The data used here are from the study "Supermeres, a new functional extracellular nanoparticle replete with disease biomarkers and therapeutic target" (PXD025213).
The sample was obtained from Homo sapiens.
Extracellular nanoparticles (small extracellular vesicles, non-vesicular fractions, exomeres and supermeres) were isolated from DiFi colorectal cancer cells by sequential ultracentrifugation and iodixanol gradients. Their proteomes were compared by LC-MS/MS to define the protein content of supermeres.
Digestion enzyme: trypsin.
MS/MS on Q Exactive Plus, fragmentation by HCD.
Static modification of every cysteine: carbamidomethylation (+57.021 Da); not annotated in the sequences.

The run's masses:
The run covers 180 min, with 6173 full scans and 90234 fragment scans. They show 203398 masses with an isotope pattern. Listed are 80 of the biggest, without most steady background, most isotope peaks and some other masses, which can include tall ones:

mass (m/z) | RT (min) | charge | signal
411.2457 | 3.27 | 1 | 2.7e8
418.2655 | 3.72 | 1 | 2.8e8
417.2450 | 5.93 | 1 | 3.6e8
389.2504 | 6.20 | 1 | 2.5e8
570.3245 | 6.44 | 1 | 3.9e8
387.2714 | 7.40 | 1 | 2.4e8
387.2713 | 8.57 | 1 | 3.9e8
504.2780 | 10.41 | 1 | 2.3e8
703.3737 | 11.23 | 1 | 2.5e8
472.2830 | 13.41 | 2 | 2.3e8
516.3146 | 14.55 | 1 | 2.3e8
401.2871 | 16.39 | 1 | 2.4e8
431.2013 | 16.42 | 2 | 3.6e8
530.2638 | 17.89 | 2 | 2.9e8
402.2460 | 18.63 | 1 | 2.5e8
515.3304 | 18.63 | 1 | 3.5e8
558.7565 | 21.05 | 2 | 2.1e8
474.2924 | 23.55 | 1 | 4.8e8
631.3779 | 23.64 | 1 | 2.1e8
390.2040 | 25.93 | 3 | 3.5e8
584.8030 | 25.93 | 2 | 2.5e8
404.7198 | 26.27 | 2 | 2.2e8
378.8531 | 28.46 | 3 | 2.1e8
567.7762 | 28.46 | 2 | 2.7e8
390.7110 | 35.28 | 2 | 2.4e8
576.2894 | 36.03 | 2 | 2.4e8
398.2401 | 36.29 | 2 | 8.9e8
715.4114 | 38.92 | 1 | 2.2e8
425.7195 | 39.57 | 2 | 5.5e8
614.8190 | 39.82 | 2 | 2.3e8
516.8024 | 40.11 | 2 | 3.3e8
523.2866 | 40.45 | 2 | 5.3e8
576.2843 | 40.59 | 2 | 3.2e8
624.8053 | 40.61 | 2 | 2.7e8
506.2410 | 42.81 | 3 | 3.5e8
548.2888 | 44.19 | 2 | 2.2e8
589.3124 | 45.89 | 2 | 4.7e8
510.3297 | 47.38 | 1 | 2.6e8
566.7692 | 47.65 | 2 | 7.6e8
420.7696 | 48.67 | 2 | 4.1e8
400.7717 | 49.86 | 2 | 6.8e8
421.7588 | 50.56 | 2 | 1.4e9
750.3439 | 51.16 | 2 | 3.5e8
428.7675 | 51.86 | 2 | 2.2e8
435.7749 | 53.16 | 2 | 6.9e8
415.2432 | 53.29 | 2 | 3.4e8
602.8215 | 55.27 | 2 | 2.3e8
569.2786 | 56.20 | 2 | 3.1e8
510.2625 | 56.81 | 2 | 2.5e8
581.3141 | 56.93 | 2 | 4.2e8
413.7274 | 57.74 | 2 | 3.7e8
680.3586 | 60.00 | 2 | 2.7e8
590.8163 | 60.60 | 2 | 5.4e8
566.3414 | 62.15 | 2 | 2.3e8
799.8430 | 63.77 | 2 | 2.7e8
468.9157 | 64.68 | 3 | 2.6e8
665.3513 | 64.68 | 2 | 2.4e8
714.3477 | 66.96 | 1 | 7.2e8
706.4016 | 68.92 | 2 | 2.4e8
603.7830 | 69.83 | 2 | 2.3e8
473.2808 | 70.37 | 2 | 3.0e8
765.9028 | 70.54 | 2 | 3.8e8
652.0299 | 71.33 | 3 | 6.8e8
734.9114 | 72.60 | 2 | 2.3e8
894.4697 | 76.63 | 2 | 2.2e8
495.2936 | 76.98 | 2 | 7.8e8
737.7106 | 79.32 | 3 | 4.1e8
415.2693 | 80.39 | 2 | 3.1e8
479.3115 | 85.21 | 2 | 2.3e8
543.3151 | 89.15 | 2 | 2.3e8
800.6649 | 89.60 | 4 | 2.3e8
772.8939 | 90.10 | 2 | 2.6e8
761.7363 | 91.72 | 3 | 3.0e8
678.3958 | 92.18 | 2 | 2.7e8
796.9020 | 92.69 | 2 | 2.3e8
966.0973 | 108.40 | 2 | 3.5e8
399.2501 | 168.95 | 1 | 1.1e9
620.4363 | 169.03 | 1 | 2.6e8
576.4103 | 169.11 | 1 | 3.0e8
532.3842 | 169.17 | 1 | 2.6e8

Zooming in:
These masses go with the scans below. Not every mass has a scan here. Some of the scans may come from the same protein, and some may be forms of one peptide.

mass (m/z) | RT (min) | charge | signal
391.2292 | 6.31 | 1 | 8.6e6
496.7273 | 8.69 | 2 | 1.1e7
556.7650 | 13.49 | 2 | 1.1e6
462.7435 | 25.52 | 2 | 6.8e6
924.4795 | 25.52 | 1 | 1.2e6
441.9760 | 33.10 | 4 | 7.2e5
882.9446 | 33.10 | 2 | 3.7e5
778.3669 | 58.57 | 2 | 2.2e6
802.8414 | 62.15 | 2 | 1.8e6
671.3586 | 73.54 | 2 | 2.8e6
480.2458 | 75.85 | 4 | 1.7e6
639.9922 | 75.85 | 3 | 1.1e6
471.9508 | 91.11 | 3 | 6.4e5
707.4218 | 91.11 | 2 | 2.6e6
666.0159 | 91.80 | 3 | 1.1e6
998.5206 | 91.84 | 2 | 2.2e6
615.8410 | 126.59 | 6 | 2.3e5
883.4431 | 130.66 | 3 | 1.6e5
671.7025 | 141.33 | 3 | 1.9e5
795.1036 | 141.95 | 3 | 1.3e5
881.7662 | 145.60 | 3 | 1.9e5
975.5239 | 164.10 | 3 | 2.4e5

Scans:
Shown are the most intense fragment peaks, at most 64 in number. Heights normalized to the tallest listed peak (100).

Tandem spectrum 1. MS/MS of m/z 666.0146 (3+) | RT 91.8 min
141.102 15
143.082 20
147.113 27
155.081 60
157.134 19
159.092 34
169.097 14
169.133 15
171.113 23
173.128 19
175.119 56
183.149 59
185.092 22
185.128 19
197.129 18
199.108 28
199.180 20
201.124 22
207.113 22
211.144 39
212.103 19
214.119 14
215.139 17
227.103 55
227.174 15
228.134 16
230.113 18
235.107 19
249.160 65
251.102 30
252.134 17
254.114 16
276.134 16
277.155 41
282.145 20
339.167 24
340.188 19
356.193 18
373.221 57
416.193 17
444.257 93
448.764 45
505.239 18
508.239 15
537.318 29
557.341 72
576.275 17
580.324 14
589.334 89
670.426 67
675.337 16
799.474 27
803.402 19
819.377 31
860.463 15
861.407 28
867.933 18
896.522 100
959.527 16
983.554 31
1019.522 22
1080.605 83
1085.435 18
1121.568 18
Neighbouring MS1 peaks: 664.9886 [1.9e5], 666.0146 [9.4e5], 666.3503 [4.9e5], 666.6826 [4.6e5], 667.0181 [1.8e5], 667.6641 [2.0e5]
Marked peaks: y1 +R (175.12) | y3 +PT (373.22) | y4 +A (444.26) | y5 +L (557.34) | y6 +L (670.43) | y7 +E (799.47) | y8 +P (896.52) | y8 2+ (448.76) | y9 +S (983.55) | y10 +P (1080.61) | y11 2+ +P (589.33) | b2 +AA (143.08) | b3 +S (230.11) | b5 +FQ (505.24) | b6 +A (576.28) | b8 +WG (819.38) | y3-NH3 (356.19) | y4-NH3 2+ (214.12) | y11-H2O 2+ (580.32) | b3-H2O (212.10) | int AP-CO (141.10) | int GP (155.08) | int LA-CO (157.13) | int AP (169.10) | int PT-CO (171.11) | int PS (185.09) | int LA (185.13) | int PT (199.11) | int LL-CO (199.18) | int SF-CO (207.11) | int PE (227.10) | int LL (227.17) | int SF (235.11) | int GPP (252.13) | int FQ (276.13) | int PPS (282.15) | int GPPS (339.17) | int PEL (340.19) | int PPSPE (508.24) | W immonium (159.09)
Leading candidate: AASFQAWGPPSPELLAPTR, 99%
Source protein: Cathepsin F (CTSF, Q9UBX1)

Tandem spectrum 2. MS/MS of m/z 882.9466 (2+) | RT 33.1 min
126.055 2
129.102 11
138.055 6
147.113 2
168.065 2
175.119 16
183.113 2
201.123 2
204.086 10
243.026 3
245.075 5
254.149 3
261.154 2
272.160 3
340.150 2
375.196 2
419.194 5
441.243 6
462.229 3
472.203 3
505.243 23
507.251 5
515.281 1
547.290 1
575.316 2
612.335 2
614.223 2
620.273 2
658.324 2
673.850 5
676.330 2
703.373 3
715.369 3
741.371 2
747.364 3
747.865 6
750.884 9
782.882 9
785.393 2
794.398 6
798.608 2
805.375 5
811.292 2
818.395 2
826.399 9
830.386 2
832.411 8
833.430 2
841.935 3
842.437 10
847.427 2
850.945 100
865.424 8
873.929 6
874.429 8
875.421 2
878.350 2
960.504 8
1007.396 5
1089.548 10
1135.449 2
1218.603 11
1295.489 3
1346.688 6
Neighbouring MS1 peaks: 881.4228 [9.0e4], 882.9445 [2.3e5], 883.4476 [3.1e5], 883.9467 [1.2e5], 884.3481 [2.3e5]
Marked peaks: y1 +R (175.12) | y3 +AE (375.20) | y4 +S (462.23) | y5 +L (575.32) | y6 +Q (703.37) | y7 +E (832.41) | y8 +K (960.50) | y9 +E (1089.55) | y10 +E (1218.60) | y11 +K (1346.69) | y11 2+ (673.85) | y12 2+ +M[+15.9949] (747.36) | y13 2+ +A (782.88) | y14 2+ +S (826.40) | b2 +IS (201.12) | b3 +A (272.16) | b4 +M[+15.9949] (419.19) | b5 +K (547.29) | b6 +E (676.33) | b7 +E (805.38) | y12-CH4SO 2+ (715.37) | y13-CH4SO 2+ (750.88) | y14-CH4SO 2+ (794.40) | b2-H2O (183.11) | b3-H2O (254.15) | b6-CH4SO (612.34) | b6-H2O (658.32) | b7-CH4SO (741.37) | p-CH4SO 2+ (850.95) | p-H2O 2+ (873.93) | p-NH3 2+ (874.43) | int KEEK (515.28)
Leading candidate: ISAM[+15.9949]KEEKEQLSAER, 99%
Source protein: Structural maintenance of chromosomes protein 3 (SMC3, Q9UQE7)

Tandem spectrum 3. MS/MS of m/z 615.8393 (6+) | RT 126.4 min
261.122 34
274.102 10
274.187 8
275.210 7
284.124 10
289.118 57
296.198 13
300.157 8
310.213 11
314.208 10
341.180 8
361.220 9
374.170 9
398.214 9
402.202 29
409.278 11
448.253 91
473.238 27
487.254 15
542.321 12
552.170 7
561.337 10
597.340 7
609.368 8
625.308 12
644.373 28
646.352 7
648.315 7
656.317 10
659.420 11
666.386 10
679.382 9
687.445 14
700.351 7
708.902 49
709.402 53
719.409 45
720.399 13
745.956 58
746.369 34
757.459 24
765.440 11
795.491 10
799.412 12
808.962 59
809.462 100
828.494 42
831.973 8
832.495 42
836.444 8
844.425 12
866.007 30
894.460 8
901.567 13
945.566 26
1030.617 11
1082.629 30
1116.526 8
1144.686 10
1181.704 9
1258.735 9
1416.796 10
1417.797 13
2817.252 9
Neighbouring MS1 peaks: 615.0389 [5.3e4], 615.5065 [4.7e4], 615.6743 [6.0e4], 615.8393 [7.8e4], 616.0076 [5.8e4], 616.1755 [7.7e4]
Marked peaks: y2 +VR (274.19) | y3 +S (361.22) | y4 +S (448.25) | y5 +I (561.34) | y7 +SA (719.41) | y8 +L (832.50) | y9 +L (945.57) | y10 +H (1082.63) | y11 +V (1181.70) | y14 2+ +PVL (745.96) | y15 2+ +V (795.49) | b4 (374.17) | b20 3+ (700.35) | b24 3+ (836.44) | int VVP (296.20) | int PVL (310.21) | int LLS (314.21)
Leading candidate: NSATEAAKPAKPDEKGEM[+15.9949]QVVPVLVHLLSAISSVR with an M+2 precursor, 75%; alternatively N[+0.9840]SATEAAKPAKPDEKGEM[+15.9949]QVVPVLVHLLSAISSVR with an M+1 precursor, 10%
Deamidation and a 13C precursor both add about 1 Da.
Source protein: Exosome RNA helicase MTR4 (MTREX, P42285)

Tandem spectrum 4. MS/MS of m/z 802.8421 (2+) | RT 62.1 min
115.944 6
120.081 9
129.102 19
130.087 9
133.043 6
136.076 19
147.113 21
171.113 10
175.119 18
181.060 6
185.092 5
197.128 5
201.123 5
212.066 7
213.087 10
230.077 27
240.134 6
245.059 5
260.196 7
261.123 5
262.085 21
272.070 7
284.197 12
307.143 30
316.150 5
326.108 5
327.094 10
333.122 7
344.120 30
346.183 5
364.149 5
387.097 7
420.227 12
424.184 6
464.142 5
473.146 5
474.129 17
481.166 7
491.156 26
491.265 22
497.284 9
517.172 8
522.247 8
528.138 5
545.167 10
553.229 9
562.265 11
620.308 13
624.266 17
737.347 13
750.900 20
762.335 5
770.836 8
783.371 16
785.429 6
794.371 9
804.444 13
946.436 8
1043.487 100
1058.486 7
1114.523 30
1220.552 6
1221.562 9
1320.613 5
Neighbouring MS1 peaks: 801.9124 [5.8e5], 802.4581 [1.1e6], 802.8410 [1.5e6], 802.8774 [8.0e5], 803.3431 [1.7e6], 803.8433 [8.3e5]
Marked peaks: y1 +K (147.11) | y2 +C (307.14) | y3 +L (420.23) | y4 +A (491.27) | y5 +E (620.31) | y6 +Y (783.37) | y7 +Y (946.44) | y8 +P (1043.49) | y8 2+ (522.25) | y9 +A (1114.52) | b2 +DN (230.08) | b3 +N (344.12) | b4 +M[+15.9949] (491.16) | y1-H2O (129.10) | y1-NH3 (130.09) | b2-H2O (212.07) | b3-H2O (326.11) | b3-NH3 (327.09) | b4-H2O (473.15) | b4-NH3 (474.13) | b5-NH3 (545.17) | p-CH4SO 2+ (770.84) | int PY (261.12) | int NM[+15.9949] (262.09) | int NM[+15.9949]A (333.12) | int YEA (364.15) | int PYY (424.18) | int PYYE (553.23) | int PYYEA (624.27) | int PYYEAL (737.35) | C(cam) immonium (133.04) | Y immonium (136.08)
Leading candidate: DNNM[+15.9949]APYYEALCK, 99%
Source protein: 26S proteasome non-ATPase regulatory subunit 6 (PSMD6, Q15008)

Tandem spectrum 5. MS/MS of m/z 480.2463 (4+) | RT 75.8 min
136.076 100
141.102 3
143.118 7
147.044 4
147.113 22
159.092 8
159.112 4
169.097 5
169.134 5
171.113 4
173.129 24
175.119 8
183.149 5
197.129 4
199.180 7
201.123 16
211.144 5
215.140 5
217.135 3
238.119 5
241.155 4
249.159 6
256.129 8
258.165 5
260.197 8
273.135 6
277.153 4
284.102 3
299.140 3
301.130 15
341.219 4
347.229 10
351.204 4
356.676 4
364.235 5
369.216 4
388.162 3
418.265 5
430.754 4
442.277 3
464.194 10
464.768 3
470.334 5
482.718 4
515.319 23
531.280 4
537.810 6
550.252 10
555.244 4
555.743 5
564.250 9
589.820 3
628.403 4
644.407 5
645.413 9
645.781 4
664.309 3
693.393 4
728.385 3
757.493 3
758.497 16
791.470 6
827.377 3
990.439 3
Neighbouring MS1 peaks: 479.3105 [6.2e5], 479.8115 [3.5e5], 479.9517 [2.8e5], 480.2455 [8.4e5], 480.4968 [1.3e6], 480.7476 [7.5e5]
Marked peaks: y1 +K (147.11) | y2 +L (260.20) | y3 +S (347.23) | y4 +A (418.27) | y5 +P (515.32) | y5 2+ (258.17) | y6 +L (628.40) | y7 +Y (791.47) | y8 2+ +H (464.77) | y10 2+ +YS (589.82) | y13 3+ +HYL (531.28) | b3 +YYH (464.19) | b7 (990.44) | b8 2+ +H (564.25) | b9 2+ +Y (645.78) | y4-NH3 2+ (201.12) | y5-H2O 2+ (249.16) | b8-H2O 2+ (555.24) | a2 (299.14) | int PA-CO (141.10) | int PA (169.10) | int LP-CO (183.15) | int LP (211.14) | int PAS-H2O (238.12) | int PAS (256.13) | int YH-CO (273.14) | int YL (277.15) | int YH (301.13) | int LPAS (369.22) | int YSH (388.16) | Y immonium (136.08) | b8-H2O 2+ M+1 (555.74)
Leading candidate: YYHYLYSHYLPASLK, 99%
Source protein: Exostosin-1 (EXT1, Q16394)

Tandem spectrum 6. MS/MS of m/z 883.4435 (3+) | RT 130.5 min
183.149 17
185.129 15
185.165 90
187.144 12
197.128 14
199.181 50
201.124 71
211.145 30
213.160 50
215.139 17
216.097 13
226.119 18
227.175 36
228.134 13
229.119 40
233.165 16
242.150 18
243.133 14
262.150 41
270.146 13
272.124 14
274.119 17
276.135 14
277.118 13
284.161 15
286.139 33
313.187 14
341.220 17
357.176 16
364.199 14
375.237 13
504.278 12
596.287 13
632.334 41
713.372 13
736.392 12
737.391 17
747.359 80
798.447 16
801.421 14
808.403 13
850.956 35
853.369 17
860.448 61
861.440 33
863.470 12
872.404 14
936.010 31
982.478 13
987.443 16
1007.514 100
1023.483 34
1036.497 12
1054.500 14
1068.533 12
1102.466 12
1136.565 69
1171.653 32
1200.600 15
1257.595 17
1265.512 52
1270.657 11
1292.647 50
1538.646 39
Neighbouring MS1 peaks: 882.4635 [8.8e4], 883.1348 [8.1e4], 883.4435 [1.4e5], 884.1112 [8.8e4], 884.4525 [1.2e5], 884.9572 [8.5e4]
Marked peaks: y2 +SR (262.15) | y3 +L (375.24) | y4 +E (504.28) | y5 +Q (632.33) | y6 +D (747.36) | y7 +I (860.45) | y8 +F (1007.51) | y9 +E (1136.57) | y11 +GV (1292.65) | b2 +SL (201.12) | b12 (1257.60) | b3-H2O (284.16) | int AEA (272.12) | int AFG (276.14) | int GVE (286.14) | int GVGV (313.19) | int IDQ (357.18)
Leading candidate: SLTLGYM[+15.9949]AEAFGVGVEFIDQELSR, 90%
Source protein: 26S proteasome non-ATPase regulatory subunit 6 (PSMD6, Q15008)

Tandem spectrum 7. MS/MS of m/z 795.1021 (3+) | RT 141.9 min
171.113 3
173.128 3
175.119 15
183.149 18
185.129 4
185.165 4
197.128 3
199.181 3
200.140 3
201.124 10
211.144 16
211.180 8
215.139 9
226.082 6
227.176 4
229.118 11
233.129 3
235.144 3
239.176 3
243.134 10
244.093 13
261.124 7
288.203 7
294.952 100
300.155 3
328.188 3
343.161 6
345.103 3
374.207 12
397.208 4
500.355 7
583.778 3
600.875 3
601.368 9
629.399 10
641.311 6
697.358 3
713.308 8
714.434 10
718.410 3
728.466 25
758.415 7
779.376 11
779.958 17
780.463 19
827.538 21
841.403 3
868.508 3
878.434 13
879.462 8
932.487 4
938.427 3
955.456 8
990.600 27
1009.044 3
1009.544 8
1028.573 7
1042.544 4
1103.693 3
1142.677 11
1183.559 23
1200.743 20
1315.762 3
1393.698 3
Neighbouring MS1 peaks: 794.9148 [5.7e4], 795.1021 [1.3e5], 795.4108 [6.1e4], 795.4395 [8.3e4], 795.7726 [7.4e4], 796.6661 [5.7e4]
Marked peaks: y1 +R (175.12) | y2 +L (288.20) | y4 +VL (500.36) | y5 +E (629.40) | y6 +V (728.47) | y7 +V (827.54) | y8 +Y (990.60) | y9 +L (1103.69) | y10 +P (1200.74) | y10 2+ (600.88) | y11 +D (1315.76) | b2 +[+42.0106]-SN (244.09) | b3 +V (343.16) | b9 (955.46) | b11 +LD (1183.56) | b13 +PL (1393.70) | b13 2+ (697.36) | b2-H2O (226.08) | b9-NH3 (938.43) | b11-NH3 2+ (583.78) | int GEL (300.16) | int VVE (328.19) | int PLY (374.21)
Leading candidate: [+42.0106]-SNVKPNSGELDPLYVVEVLLR, 90%
Source protein: Exosome RNA helicase MTR4 (MTREX, P42285)

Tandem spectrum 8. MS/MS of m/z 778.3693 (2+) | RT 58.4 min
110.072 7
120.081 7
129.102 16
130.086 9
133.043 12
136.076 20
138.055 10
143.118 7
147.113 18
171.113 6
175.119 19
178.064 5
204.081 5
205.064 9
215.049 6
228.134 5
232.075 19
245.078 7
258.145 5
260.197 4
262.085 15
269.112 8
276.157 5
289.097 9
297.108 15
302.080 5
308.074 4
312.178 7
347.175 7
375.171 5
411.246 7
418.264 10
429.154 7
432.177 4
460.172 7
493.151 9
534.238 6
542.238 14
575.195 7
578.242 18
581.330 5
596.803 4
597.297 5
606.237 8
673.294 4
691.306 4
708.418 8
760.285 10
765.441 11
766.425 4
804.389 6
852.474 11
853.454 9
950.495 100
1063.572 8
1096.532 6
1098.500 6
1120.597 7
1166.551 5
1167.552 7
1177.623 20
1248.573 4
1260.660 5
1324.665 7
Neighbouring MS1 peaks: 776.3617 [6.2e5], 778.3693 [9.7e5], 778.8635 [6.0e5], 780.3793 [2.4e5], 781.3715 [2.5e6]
Marked peaks: y1 +K (147.11) | y2 +I (260.20) | y4 +SA (418.26) | y5 +Y (581.33) | y9 (950.50) | y10 +L (1063.57) | y11 +G (1120.60) | y12 +G (1177.62) | y13 +M[+15.9949] (1324.67) | b2 +AC (232.08) | b5 +M[+15.9949]GG (493.15) | b6 +L (606.24) | y1-H2O (129.10) | y1-NH3 (130.09) | y13-CH4SO (1260.66) | b5-CH4SO (429.15) | b6-CH4SO (542.24) | a2 (204.08) | a6 (578.24) | int GL-CO (143.12) | int GL (171.11) | int M[+15.9949]G (205.06) | int GGL (228.13) | int M[+15.9949]GG (262.09) | int CM[+15.9949] (308.07) | int M[+15.9949]GGL (375.17) | C(cam) immonium (133.04) | Y immonium (136.08)
Leading candidate: ACM[+15.9949]GGLPSNAYSAIK, 99%
Source protein: Cathepsin F (CTSF, Q9UBX1)

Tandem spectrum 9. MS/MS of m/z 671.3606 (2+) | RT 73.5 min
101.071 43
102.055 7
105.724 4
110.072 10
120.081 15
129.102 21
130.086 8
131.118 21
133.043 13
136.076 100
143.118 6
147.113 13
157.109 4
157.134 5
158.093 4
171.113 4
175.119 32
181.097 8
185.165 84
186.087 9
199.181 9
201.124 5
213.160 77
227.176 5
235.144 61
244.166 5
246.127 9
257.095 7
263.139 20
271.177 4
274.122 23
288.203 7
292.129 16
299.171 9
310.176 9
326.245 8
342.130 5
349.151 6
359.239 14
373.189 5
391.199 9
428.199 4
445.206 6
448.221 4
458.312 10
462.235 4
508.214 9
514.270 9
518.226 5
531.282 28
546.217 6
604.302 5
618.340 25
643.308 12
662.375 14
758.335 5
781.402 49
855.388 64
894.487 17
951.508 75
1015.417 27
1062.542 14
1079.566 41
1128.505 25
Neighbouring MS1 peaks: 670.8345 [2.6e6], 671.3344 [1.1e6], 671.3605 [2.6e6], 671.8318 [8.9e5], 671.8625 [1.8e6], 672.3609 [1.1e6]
Marked peaks: y1 +R (175.12) | y2 +I (288.20) | y3 +A (359.24) | y4 +V (458.31) | y5 +C (618.34) | y6 +Y (781.40) | y7 +L (894.49) | y8 +G (951.51) | y9 +Q (1079.57) | b2 +VY (263.14) | b3 +Q (391.20) | b4 +G (448.22) | y1-H2O (157.11) | y1-NH3 (158.09) | y2-NH3 (271.18) | y9-NH3 (1062.54) | b3-H2O (373.19) | a2 (235.14) | int GL-CO (143.12) | int GL (171.11) | int QG (186.09) | int YQ (292.13) | int QGL (299.17) | int YQG (349.15) | int YQGL (462.24) | Q immonium (101.07) | C(cam) immonium (133.04) | Y immonium (136.08)
Leading candidate: VYQGLYCVAIR, 90%
Source protein: 26S proteasome non-ATPase regulatory subunit 6 (PSMD6, Q15008)
Likely interfering peptide: LVICPDEGFYK/2 at m/z 670.83, with y1 (147.11) | b2 (213.16) | y2 (310.18) | b3 (326.25) | y4 (514.27) | y5 (643.31) | y6 (758.34) | y7 (855.39) | y8 (1015.42) | y9 (1128.51)

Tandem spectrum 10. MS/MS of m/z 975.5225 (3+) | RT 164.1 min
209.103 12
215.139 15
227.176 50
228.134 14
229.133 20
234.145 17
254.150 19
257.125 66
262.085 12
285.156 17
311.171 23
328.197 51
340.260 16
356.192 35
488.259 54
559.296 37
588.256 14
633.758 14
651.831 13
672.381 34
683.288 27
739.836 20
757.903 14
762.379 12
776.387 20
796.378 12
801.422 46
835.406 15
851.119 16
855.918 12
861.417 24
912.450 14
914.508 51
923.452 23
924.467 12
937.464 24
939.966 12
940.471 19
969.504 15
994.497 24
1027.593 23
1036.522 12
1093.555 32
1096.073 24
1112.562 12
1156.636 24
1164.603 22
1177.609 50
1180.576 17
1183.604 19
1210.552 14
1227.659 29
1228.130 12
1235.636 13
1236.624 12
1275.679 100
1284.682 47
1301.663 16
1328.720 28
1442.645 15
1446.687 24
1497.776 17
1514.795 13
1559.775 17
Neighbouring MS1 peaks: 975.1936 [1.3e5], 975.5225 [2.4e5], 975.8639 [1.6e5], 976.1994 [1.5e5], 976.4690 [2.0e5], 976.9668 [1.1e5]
Marked peaks: y8 (1093.56) | y18 2+ (1177.61) | y19 2+ +T (1228.13) | y20 2+ +L (1284.68) | b3 +VNA (285.16) | b4 +A (356.19) | y17-NH3 2+ (1112.56) | y20-H2O 2+ (1275.68) | b21-H2O 2+ (1235.64) | a4 (328.20) | p-NH3 3+ (969.50) | int NAA (257.13)
Leading candidate: VNAALTIQLFSQLFHFINMWLFNR with an M+1 precursor, 40%
Source protein: Afadin (AFDN, P55196), if the peptide is right

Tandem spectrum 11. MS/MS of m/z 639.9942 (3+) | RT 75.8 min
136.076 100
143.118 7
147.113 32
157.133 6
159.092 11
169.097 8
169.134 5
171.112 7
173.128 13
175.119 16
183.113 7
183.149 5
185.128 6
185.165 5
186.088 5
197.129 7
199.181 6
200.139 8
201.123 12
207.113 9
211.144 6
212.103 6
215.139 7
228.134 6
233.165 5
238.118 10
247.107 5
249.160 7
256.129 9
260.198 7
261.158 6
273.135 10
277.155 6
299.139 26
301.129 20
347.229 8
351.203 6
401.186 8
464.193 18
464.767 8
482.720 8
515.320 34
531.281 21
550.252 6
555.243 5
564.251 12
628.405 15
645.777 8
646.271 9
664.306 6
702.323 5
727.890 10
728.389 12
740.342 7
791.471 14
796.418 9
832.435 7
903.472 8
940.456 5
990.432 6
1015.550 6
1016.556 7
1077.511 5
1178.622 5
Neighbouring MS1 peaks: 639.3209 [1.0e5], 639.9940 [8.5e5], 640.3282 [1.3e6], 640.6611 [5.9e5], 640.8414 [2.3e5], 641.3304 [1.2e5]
The same neutral mass as scan 5, at another charge and at about the same time. Shared peaks include scan 5's y1, y2, y3, y5, y6, y7, y8 2+ and y13 3+.
Marked peaks: y1 +K (147.11) | y2 +L (260.20) | y3 +S (347.23) | y5 +PA (515.32) | y6 +L (628.41) | y7 +Y (791.47) | y8 2+ +H (464.77) | y9 +S (1015.55) | y10 +Y (1178.62) | y12 2+ +YL (727.89) | y13 2+ +H (796.42) | y13 3+ (531.28) | b3 +YYH (464.19) | b5 +YL (740.34) | b7 +YS (990.43) | b8 2+ +H (564.25) | b9 2+ +Y (645.78) | b10 2+ +L (702.32) | y4-NH3 2+ (201.12) | y5-H2O 2+ (249.16) | b8-H2O 2+ (555.24) | a2 (299.14) | int PA (169.10) | int LP-CO (183.15) | int LP (211.14) | int PAS-H2O (238.12) | int PAS (256.13) | int YH-CO (273.14) | int YL (277.16) | int YH (301.13) | Y immonium (136.08) | y12 2+ M+1 (728.39) | y9 M+1 (1016.56)
Leading candidate: YYHYLYSHYLPASLK, 99%
Source protein: Exostosin-1 (EXT1, Q16394)

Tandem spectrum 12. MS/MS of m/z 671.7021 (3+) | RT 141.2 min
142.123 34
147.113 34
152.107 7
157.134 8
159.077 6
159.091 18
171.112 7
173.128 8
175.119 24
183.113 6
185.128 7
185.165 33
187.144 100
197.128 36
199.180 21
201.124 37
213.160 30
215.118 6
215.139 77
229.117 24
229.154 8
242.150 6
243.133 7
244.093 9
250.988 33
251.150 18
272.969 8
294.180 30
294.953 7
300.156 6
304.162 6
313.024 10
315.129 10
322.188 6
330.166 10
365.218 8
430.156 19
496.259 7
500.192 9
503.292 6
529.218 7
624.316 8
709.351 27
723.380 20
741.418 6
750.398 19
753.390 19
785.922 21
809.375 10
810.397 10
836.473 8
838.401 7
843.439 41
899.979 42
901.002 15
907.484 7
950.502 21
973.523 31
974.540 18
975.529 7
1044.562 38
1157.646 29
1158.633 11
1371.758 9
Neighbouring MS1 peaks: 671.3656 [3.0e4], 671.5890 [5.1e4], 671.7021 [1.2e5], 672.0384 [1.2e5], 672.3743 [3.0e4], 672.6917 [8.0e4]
Marked peaks: y1 +K (147.11) | y2 +F (294.18) | y3 +A (365.22) | y3 2+ (183.11) | y4 +M (496.26) | y5 +Q (624.32) | y6 +V (723.38) | y7 +L (836.47) | y8 +H (973.52) | y9 +A (1044.56) | y10 +L (1157.65) | y12 +DV (1371.76) | y13 2+ +Q (750.40) | y14 2+ +A (785.92) | y15 2+ +D (843.44) | y16 2+ +L (899.98) | y17 2+ +T (950.50) | b2 +IT (215.14) | b2-H2O (197.13) | a2 (187.14) | int LA-CO (157.13) | int LA (185.13) | int VL-CO (185.17) | int LD-CO (201.12) | int VL (213.16) | int LD (229.12) | int QD (244.09) | int HL (251.15) | int LDA (300.16) | int DAQ (315.13) | int LAH (322.19) | int TLD (330.17) | int DAQD (430.16)
Leading candidate: ITLDAQDVLAHLVQMAFK, 99%
Source protein: Afadin (AFDN, P55196)

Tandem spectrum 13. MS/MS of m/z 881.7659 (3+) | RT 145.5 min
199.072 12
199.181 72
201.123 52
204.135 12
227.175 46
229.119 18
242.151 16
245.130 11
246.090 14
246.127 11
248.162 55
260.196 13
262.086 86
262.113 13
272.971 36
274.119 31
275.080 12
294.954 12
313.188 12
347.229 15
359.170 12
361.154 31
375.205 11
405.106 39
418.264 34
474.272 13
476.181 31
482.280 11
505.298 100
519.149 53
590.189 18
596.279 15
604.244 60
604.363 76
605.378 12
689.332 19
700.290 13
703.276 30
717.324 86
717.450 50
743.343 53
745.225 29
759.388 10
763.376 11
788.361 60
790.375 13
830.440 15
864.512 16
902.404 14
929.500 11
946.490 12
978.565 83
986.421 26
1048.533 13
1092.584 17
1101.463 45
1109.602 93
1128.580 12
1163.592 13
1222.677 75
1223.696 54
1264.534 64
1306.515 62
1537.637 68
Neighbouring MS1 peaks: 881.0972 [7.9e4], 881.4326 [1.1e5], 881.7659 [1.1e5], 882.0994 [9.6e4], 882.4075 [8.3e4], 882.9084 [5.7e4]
Marked peaks: y2 +TK (248.16) | y3 +V (347.23) | y4 +A (418.26) | y5 +S (505.30) | y6 +V (604.36) | y7 +L (717.45) | y8 +F (864.51) | y9 +N (978.57) | y10 +M (1109.60) | y11 +L (1222.68) | b2 +NM[+15.9949] (262.09) | b3 +V (361.15) | b4 +D (476.18) | b5 +Q (604.24) | b6 +L (717.32) | b7 +A (788.36) | b8 +N (902.40) | b11 +CED (1306.52) | y4-NH3 2+ (201.12) | y10-NH3 (1092.58) | b6-NH3 (700.29) | a6 (689.33) | int IL-CO (199.18) | int IL (227.18) | int DI (229.12) | int QL (242.15) | int LM (245.13) | int MN (246.09) | int NC (275.08) | int QLA (313.19) | int NFL (375.21) | int CED (405.11) | int NFLV (474.27) | int NCED (519.15)
Leading candidate: NM[+15.9949]VDQLANCEDILMNFLVSAVTK with an M+2 precursor, 99%
Source protein: Exostosin-1 (EXT1, Q16394)

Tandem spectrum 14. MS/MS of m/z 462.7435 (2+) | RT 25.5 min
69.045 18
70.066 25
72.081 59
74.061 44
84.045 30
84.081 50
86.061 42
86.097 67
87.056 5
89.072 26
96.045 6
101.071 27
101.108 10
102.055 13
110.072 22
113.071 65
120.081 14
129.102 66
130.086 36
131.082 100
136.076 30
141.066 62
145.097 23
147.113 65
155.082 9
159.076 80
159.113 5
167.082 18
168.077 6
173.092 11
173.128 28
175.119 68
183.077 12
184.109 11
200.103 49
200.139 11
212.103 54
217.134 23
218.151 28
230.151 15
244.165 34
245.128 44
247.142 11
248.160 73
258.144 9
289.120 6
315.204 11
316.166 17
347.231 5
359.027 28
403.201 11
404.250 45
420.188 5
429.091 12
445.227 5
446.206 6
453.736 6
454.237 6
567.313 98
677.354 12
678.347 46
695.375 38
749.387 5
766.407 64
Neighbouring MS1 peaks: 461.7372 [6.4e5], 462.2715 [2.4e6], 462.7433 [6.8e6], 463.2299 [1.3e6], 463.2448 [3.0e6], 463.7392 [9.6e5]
Marked peaks: y1 +K (147.11) | y2 +T (248.16) | y3 +V (347.23) | y4 +G (404.25) | y5 +Y (567.31) | y6 +Q (695.38) | y7 +A (766.41) | b2 +GT (159.08) | y1-H2O (129.10) | y1-NH3 (130.09) | y2-H2O (230.15) | y6-NH3 (678.35) | y7-NH3 (749.39) | b2-H2O (141.07) | b3-H2O (212.10) | a2 (131.08) | p-H2O 2+ (453.74) | int TA-CO (145.10) | int TA-H2O (155.08) | int TA (173.09) | int AQ (200.10) | int GVT (258.14) | int AQYG (420.19) | V immonium (72.08) | T immonium (74.06) | Q-NH3 immonium (84.05) | K-NH3 immonium (84.08) | Q immonium (101.07) | K immonium (101.11) | Y immonium (136.08) | p-H2O 2+ M+1 (454.24)
Leading candidate: GTAQYGVTK, 99%
Source protein: Cathepsin F (CTSF, Q9UBX1)

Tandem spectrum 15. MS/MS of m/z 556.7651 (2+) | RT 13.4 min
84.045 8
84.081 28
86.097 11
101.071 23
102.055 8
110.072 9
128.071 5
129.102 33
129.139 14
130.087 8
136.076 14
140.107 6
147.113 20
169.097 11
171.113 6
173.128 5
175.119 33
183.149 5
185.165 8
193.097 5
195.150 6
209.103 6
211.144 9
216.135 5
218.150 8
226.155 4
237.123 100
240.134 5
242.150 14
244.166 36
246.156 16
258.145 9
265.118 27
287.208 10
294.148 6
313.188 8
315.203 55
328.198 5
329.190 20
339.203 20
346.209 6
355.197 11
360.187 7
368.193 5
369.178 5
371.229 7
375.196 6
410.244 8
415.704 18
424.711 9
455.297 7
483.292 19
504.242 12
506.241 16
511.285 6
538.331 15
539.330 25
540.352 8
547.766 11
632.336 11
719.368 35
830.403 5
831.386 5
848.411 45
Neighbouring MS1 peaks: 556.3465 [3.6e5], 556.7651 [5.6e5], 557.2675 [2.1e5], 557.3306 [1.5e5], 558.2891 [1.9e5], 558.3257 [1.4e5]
Marked peaks: y1 +R (175.12) | y2 +A (246.16) | y3 +E (375.20) | y4 +E (504.24) | y5 +K (632.34) | y6 +S (719.37) | y6 2+ (360.19) | y7 +E (848.41) | y7 2+ (424.71) | y8 2+ +Y (506.24) | b2 +TY (265.12) | y7-H2O (830.40) | y7-NH3 (831.39) | y7-H2O 2+ (415.70) | a2 (237.12) | E-H2O immonium (84.05) | K-NH3 immonium (84.08) | E immonium (102.06) | Y immonium (136.08)
Leading candidate: TYESKEEAR, 99%
Source protein: Cathepsin F (CTSF, Q9UBX1)

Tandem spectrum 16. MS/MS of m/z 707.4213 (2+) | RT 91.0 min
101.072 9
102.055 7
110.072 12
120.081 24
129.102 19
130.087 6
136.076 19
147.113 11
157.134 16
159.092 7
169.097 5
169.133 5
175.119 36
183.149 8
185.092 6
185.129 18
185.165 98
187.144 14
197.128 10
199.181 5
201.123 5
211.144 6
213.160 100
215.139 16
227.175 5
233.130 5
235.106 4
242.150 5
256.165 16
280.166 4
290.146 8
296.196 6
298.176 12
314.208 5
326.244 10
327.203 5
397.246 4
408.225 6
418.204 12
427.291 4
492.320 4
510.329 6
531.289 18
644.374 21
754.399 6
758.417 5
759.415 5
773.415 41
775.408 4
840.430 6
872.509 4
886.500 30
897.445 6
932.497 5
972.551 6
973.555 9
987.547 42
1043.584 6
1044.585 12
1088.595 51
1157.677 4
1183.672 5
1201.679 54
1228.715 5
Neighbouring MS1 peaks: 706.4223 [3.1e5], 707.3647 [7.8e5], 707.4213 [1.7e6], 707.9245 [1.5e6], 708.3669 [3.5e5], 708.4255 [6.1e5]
Marked peaks: y1 +R (175.12) | y2 +D (290.15) | y3 +Q (418.20) | y4 +I (531.29) | y5 +I (644.37) | y6 +E (773.42) | y7 +L (886.50) | y8 +T (987.55) | y9 +T (1088.60) | y10 +L (1201.68) | b2 +IV (213.16) | b3 +L (326.24) | b4 +T (427.29) | y10-H2O (1183.67) | b5-H2O (510.33) | a2 (185.17) | int LT-CO (187.14) | int LT-H2O (197.13) | int II-CO (199.18) | int LT (215.14) | int II (227.18) | int IQ (242.15) | int VLT-H2O (296.20) | int VLT (314.21) | Q immonium (101.07) | E immonium (102.06)
Leading candidate: IVLTTLEIIQDR, 99%
Source protein: Exostosin-1 (EXT1, Q16394)

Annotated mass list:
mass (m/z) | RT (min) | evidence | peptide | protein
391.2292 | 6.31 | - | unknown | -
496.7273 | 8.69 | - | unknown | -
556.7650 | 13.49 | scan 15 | TYESKEEAR | CTSF
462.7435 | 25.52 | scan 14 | GTAQYGVTK | CTSF
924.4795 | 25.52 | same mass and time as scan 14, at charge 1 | GTAQYGVTK | CTSF
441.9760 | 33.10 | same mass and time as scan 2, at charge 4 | ISAM[+15.9949]KEEKEQLSAER | SMC3
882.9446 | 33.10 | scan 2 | ISAM[+15.9949]KEEKEQLSAER | SMC3
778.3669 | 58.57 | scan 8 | ACM[+15.9949]GGLPSNAYSAIK | CTSF
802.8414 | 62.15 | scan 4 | DNNM[+15.9949]APYYEALCK | PSMD6
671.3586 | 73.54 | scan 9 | VYQGLYCVAIR | PSMD6
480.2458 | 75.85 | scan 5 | YYHYLYSHYLPASLK | EXT1
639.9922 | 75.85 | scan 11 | YYHYLYSHYLPASLK | EXT1
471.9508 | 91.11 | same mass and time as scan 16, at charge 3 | IVLTTLEIIQDR | EXT1
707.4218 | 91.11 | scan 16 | IVLTTLEIIQDR | EXT1
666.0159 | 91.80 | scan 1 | AASFQAWGPPSPELLAPTR | CTSF
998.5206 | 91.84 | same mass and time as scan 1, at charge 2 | AASFQAWGPPSPELLAPTR | CTSF
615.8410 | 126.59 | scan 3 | NSATEAAKPAKPDEKGEM[+15.9949]QVVPVLVHLLSAISSVR with an M+2 precursor (uncertain) | MTREX
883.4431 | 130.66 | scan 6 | SLTLGYM[+15.9949]AEAFGVGVEFIDQELSR | PSMD6
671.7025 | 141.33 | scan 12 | ITLDAQDVLAHLVQMAFK | AFDN
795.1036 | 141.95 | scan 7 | [+42.0106]-SNVKPNSGELDPLYVVEVLLR | MTREX
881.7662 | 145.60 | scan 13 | NM[+15.9949]VDQLANCEDILMNFLVSAVTK with an M+2 precursor | EXT1
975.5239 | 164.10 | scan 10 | VNAALTIQLFSQLFHFINMWLFNR with an M+1 precursor (only a guess) | AFDN, if the peptide is right

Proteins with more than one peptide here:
- Scans 1, 8, 14 and 15: 4 peptides of Cathepsin F (CTSF, Q9UBX1). These scans cover residues 26-44, 197-205, 227-235 and 332-346 of its 484 residues.
- Scans 3 and 7: 2 peptides of Exosome RNA helicase MTR4 (MTREX, P42285). These scans cover residues 681-701 and 709-743 of its 1042 residues.
- Scans 4, 6 and 9: 3 peptides of 26S proteasome non-ATPase regulatory subunit 6 (PSMD6, Q15008). These scans cover residues 47-59, 182-192 and 313-336 of its 389 residues.
- Scans 5, 11, 13 and 16: 3 peptides of Exostosin-1 (EXT1, Q16394). These scans cover residues 422-433 and 629-666 of its 746 residues.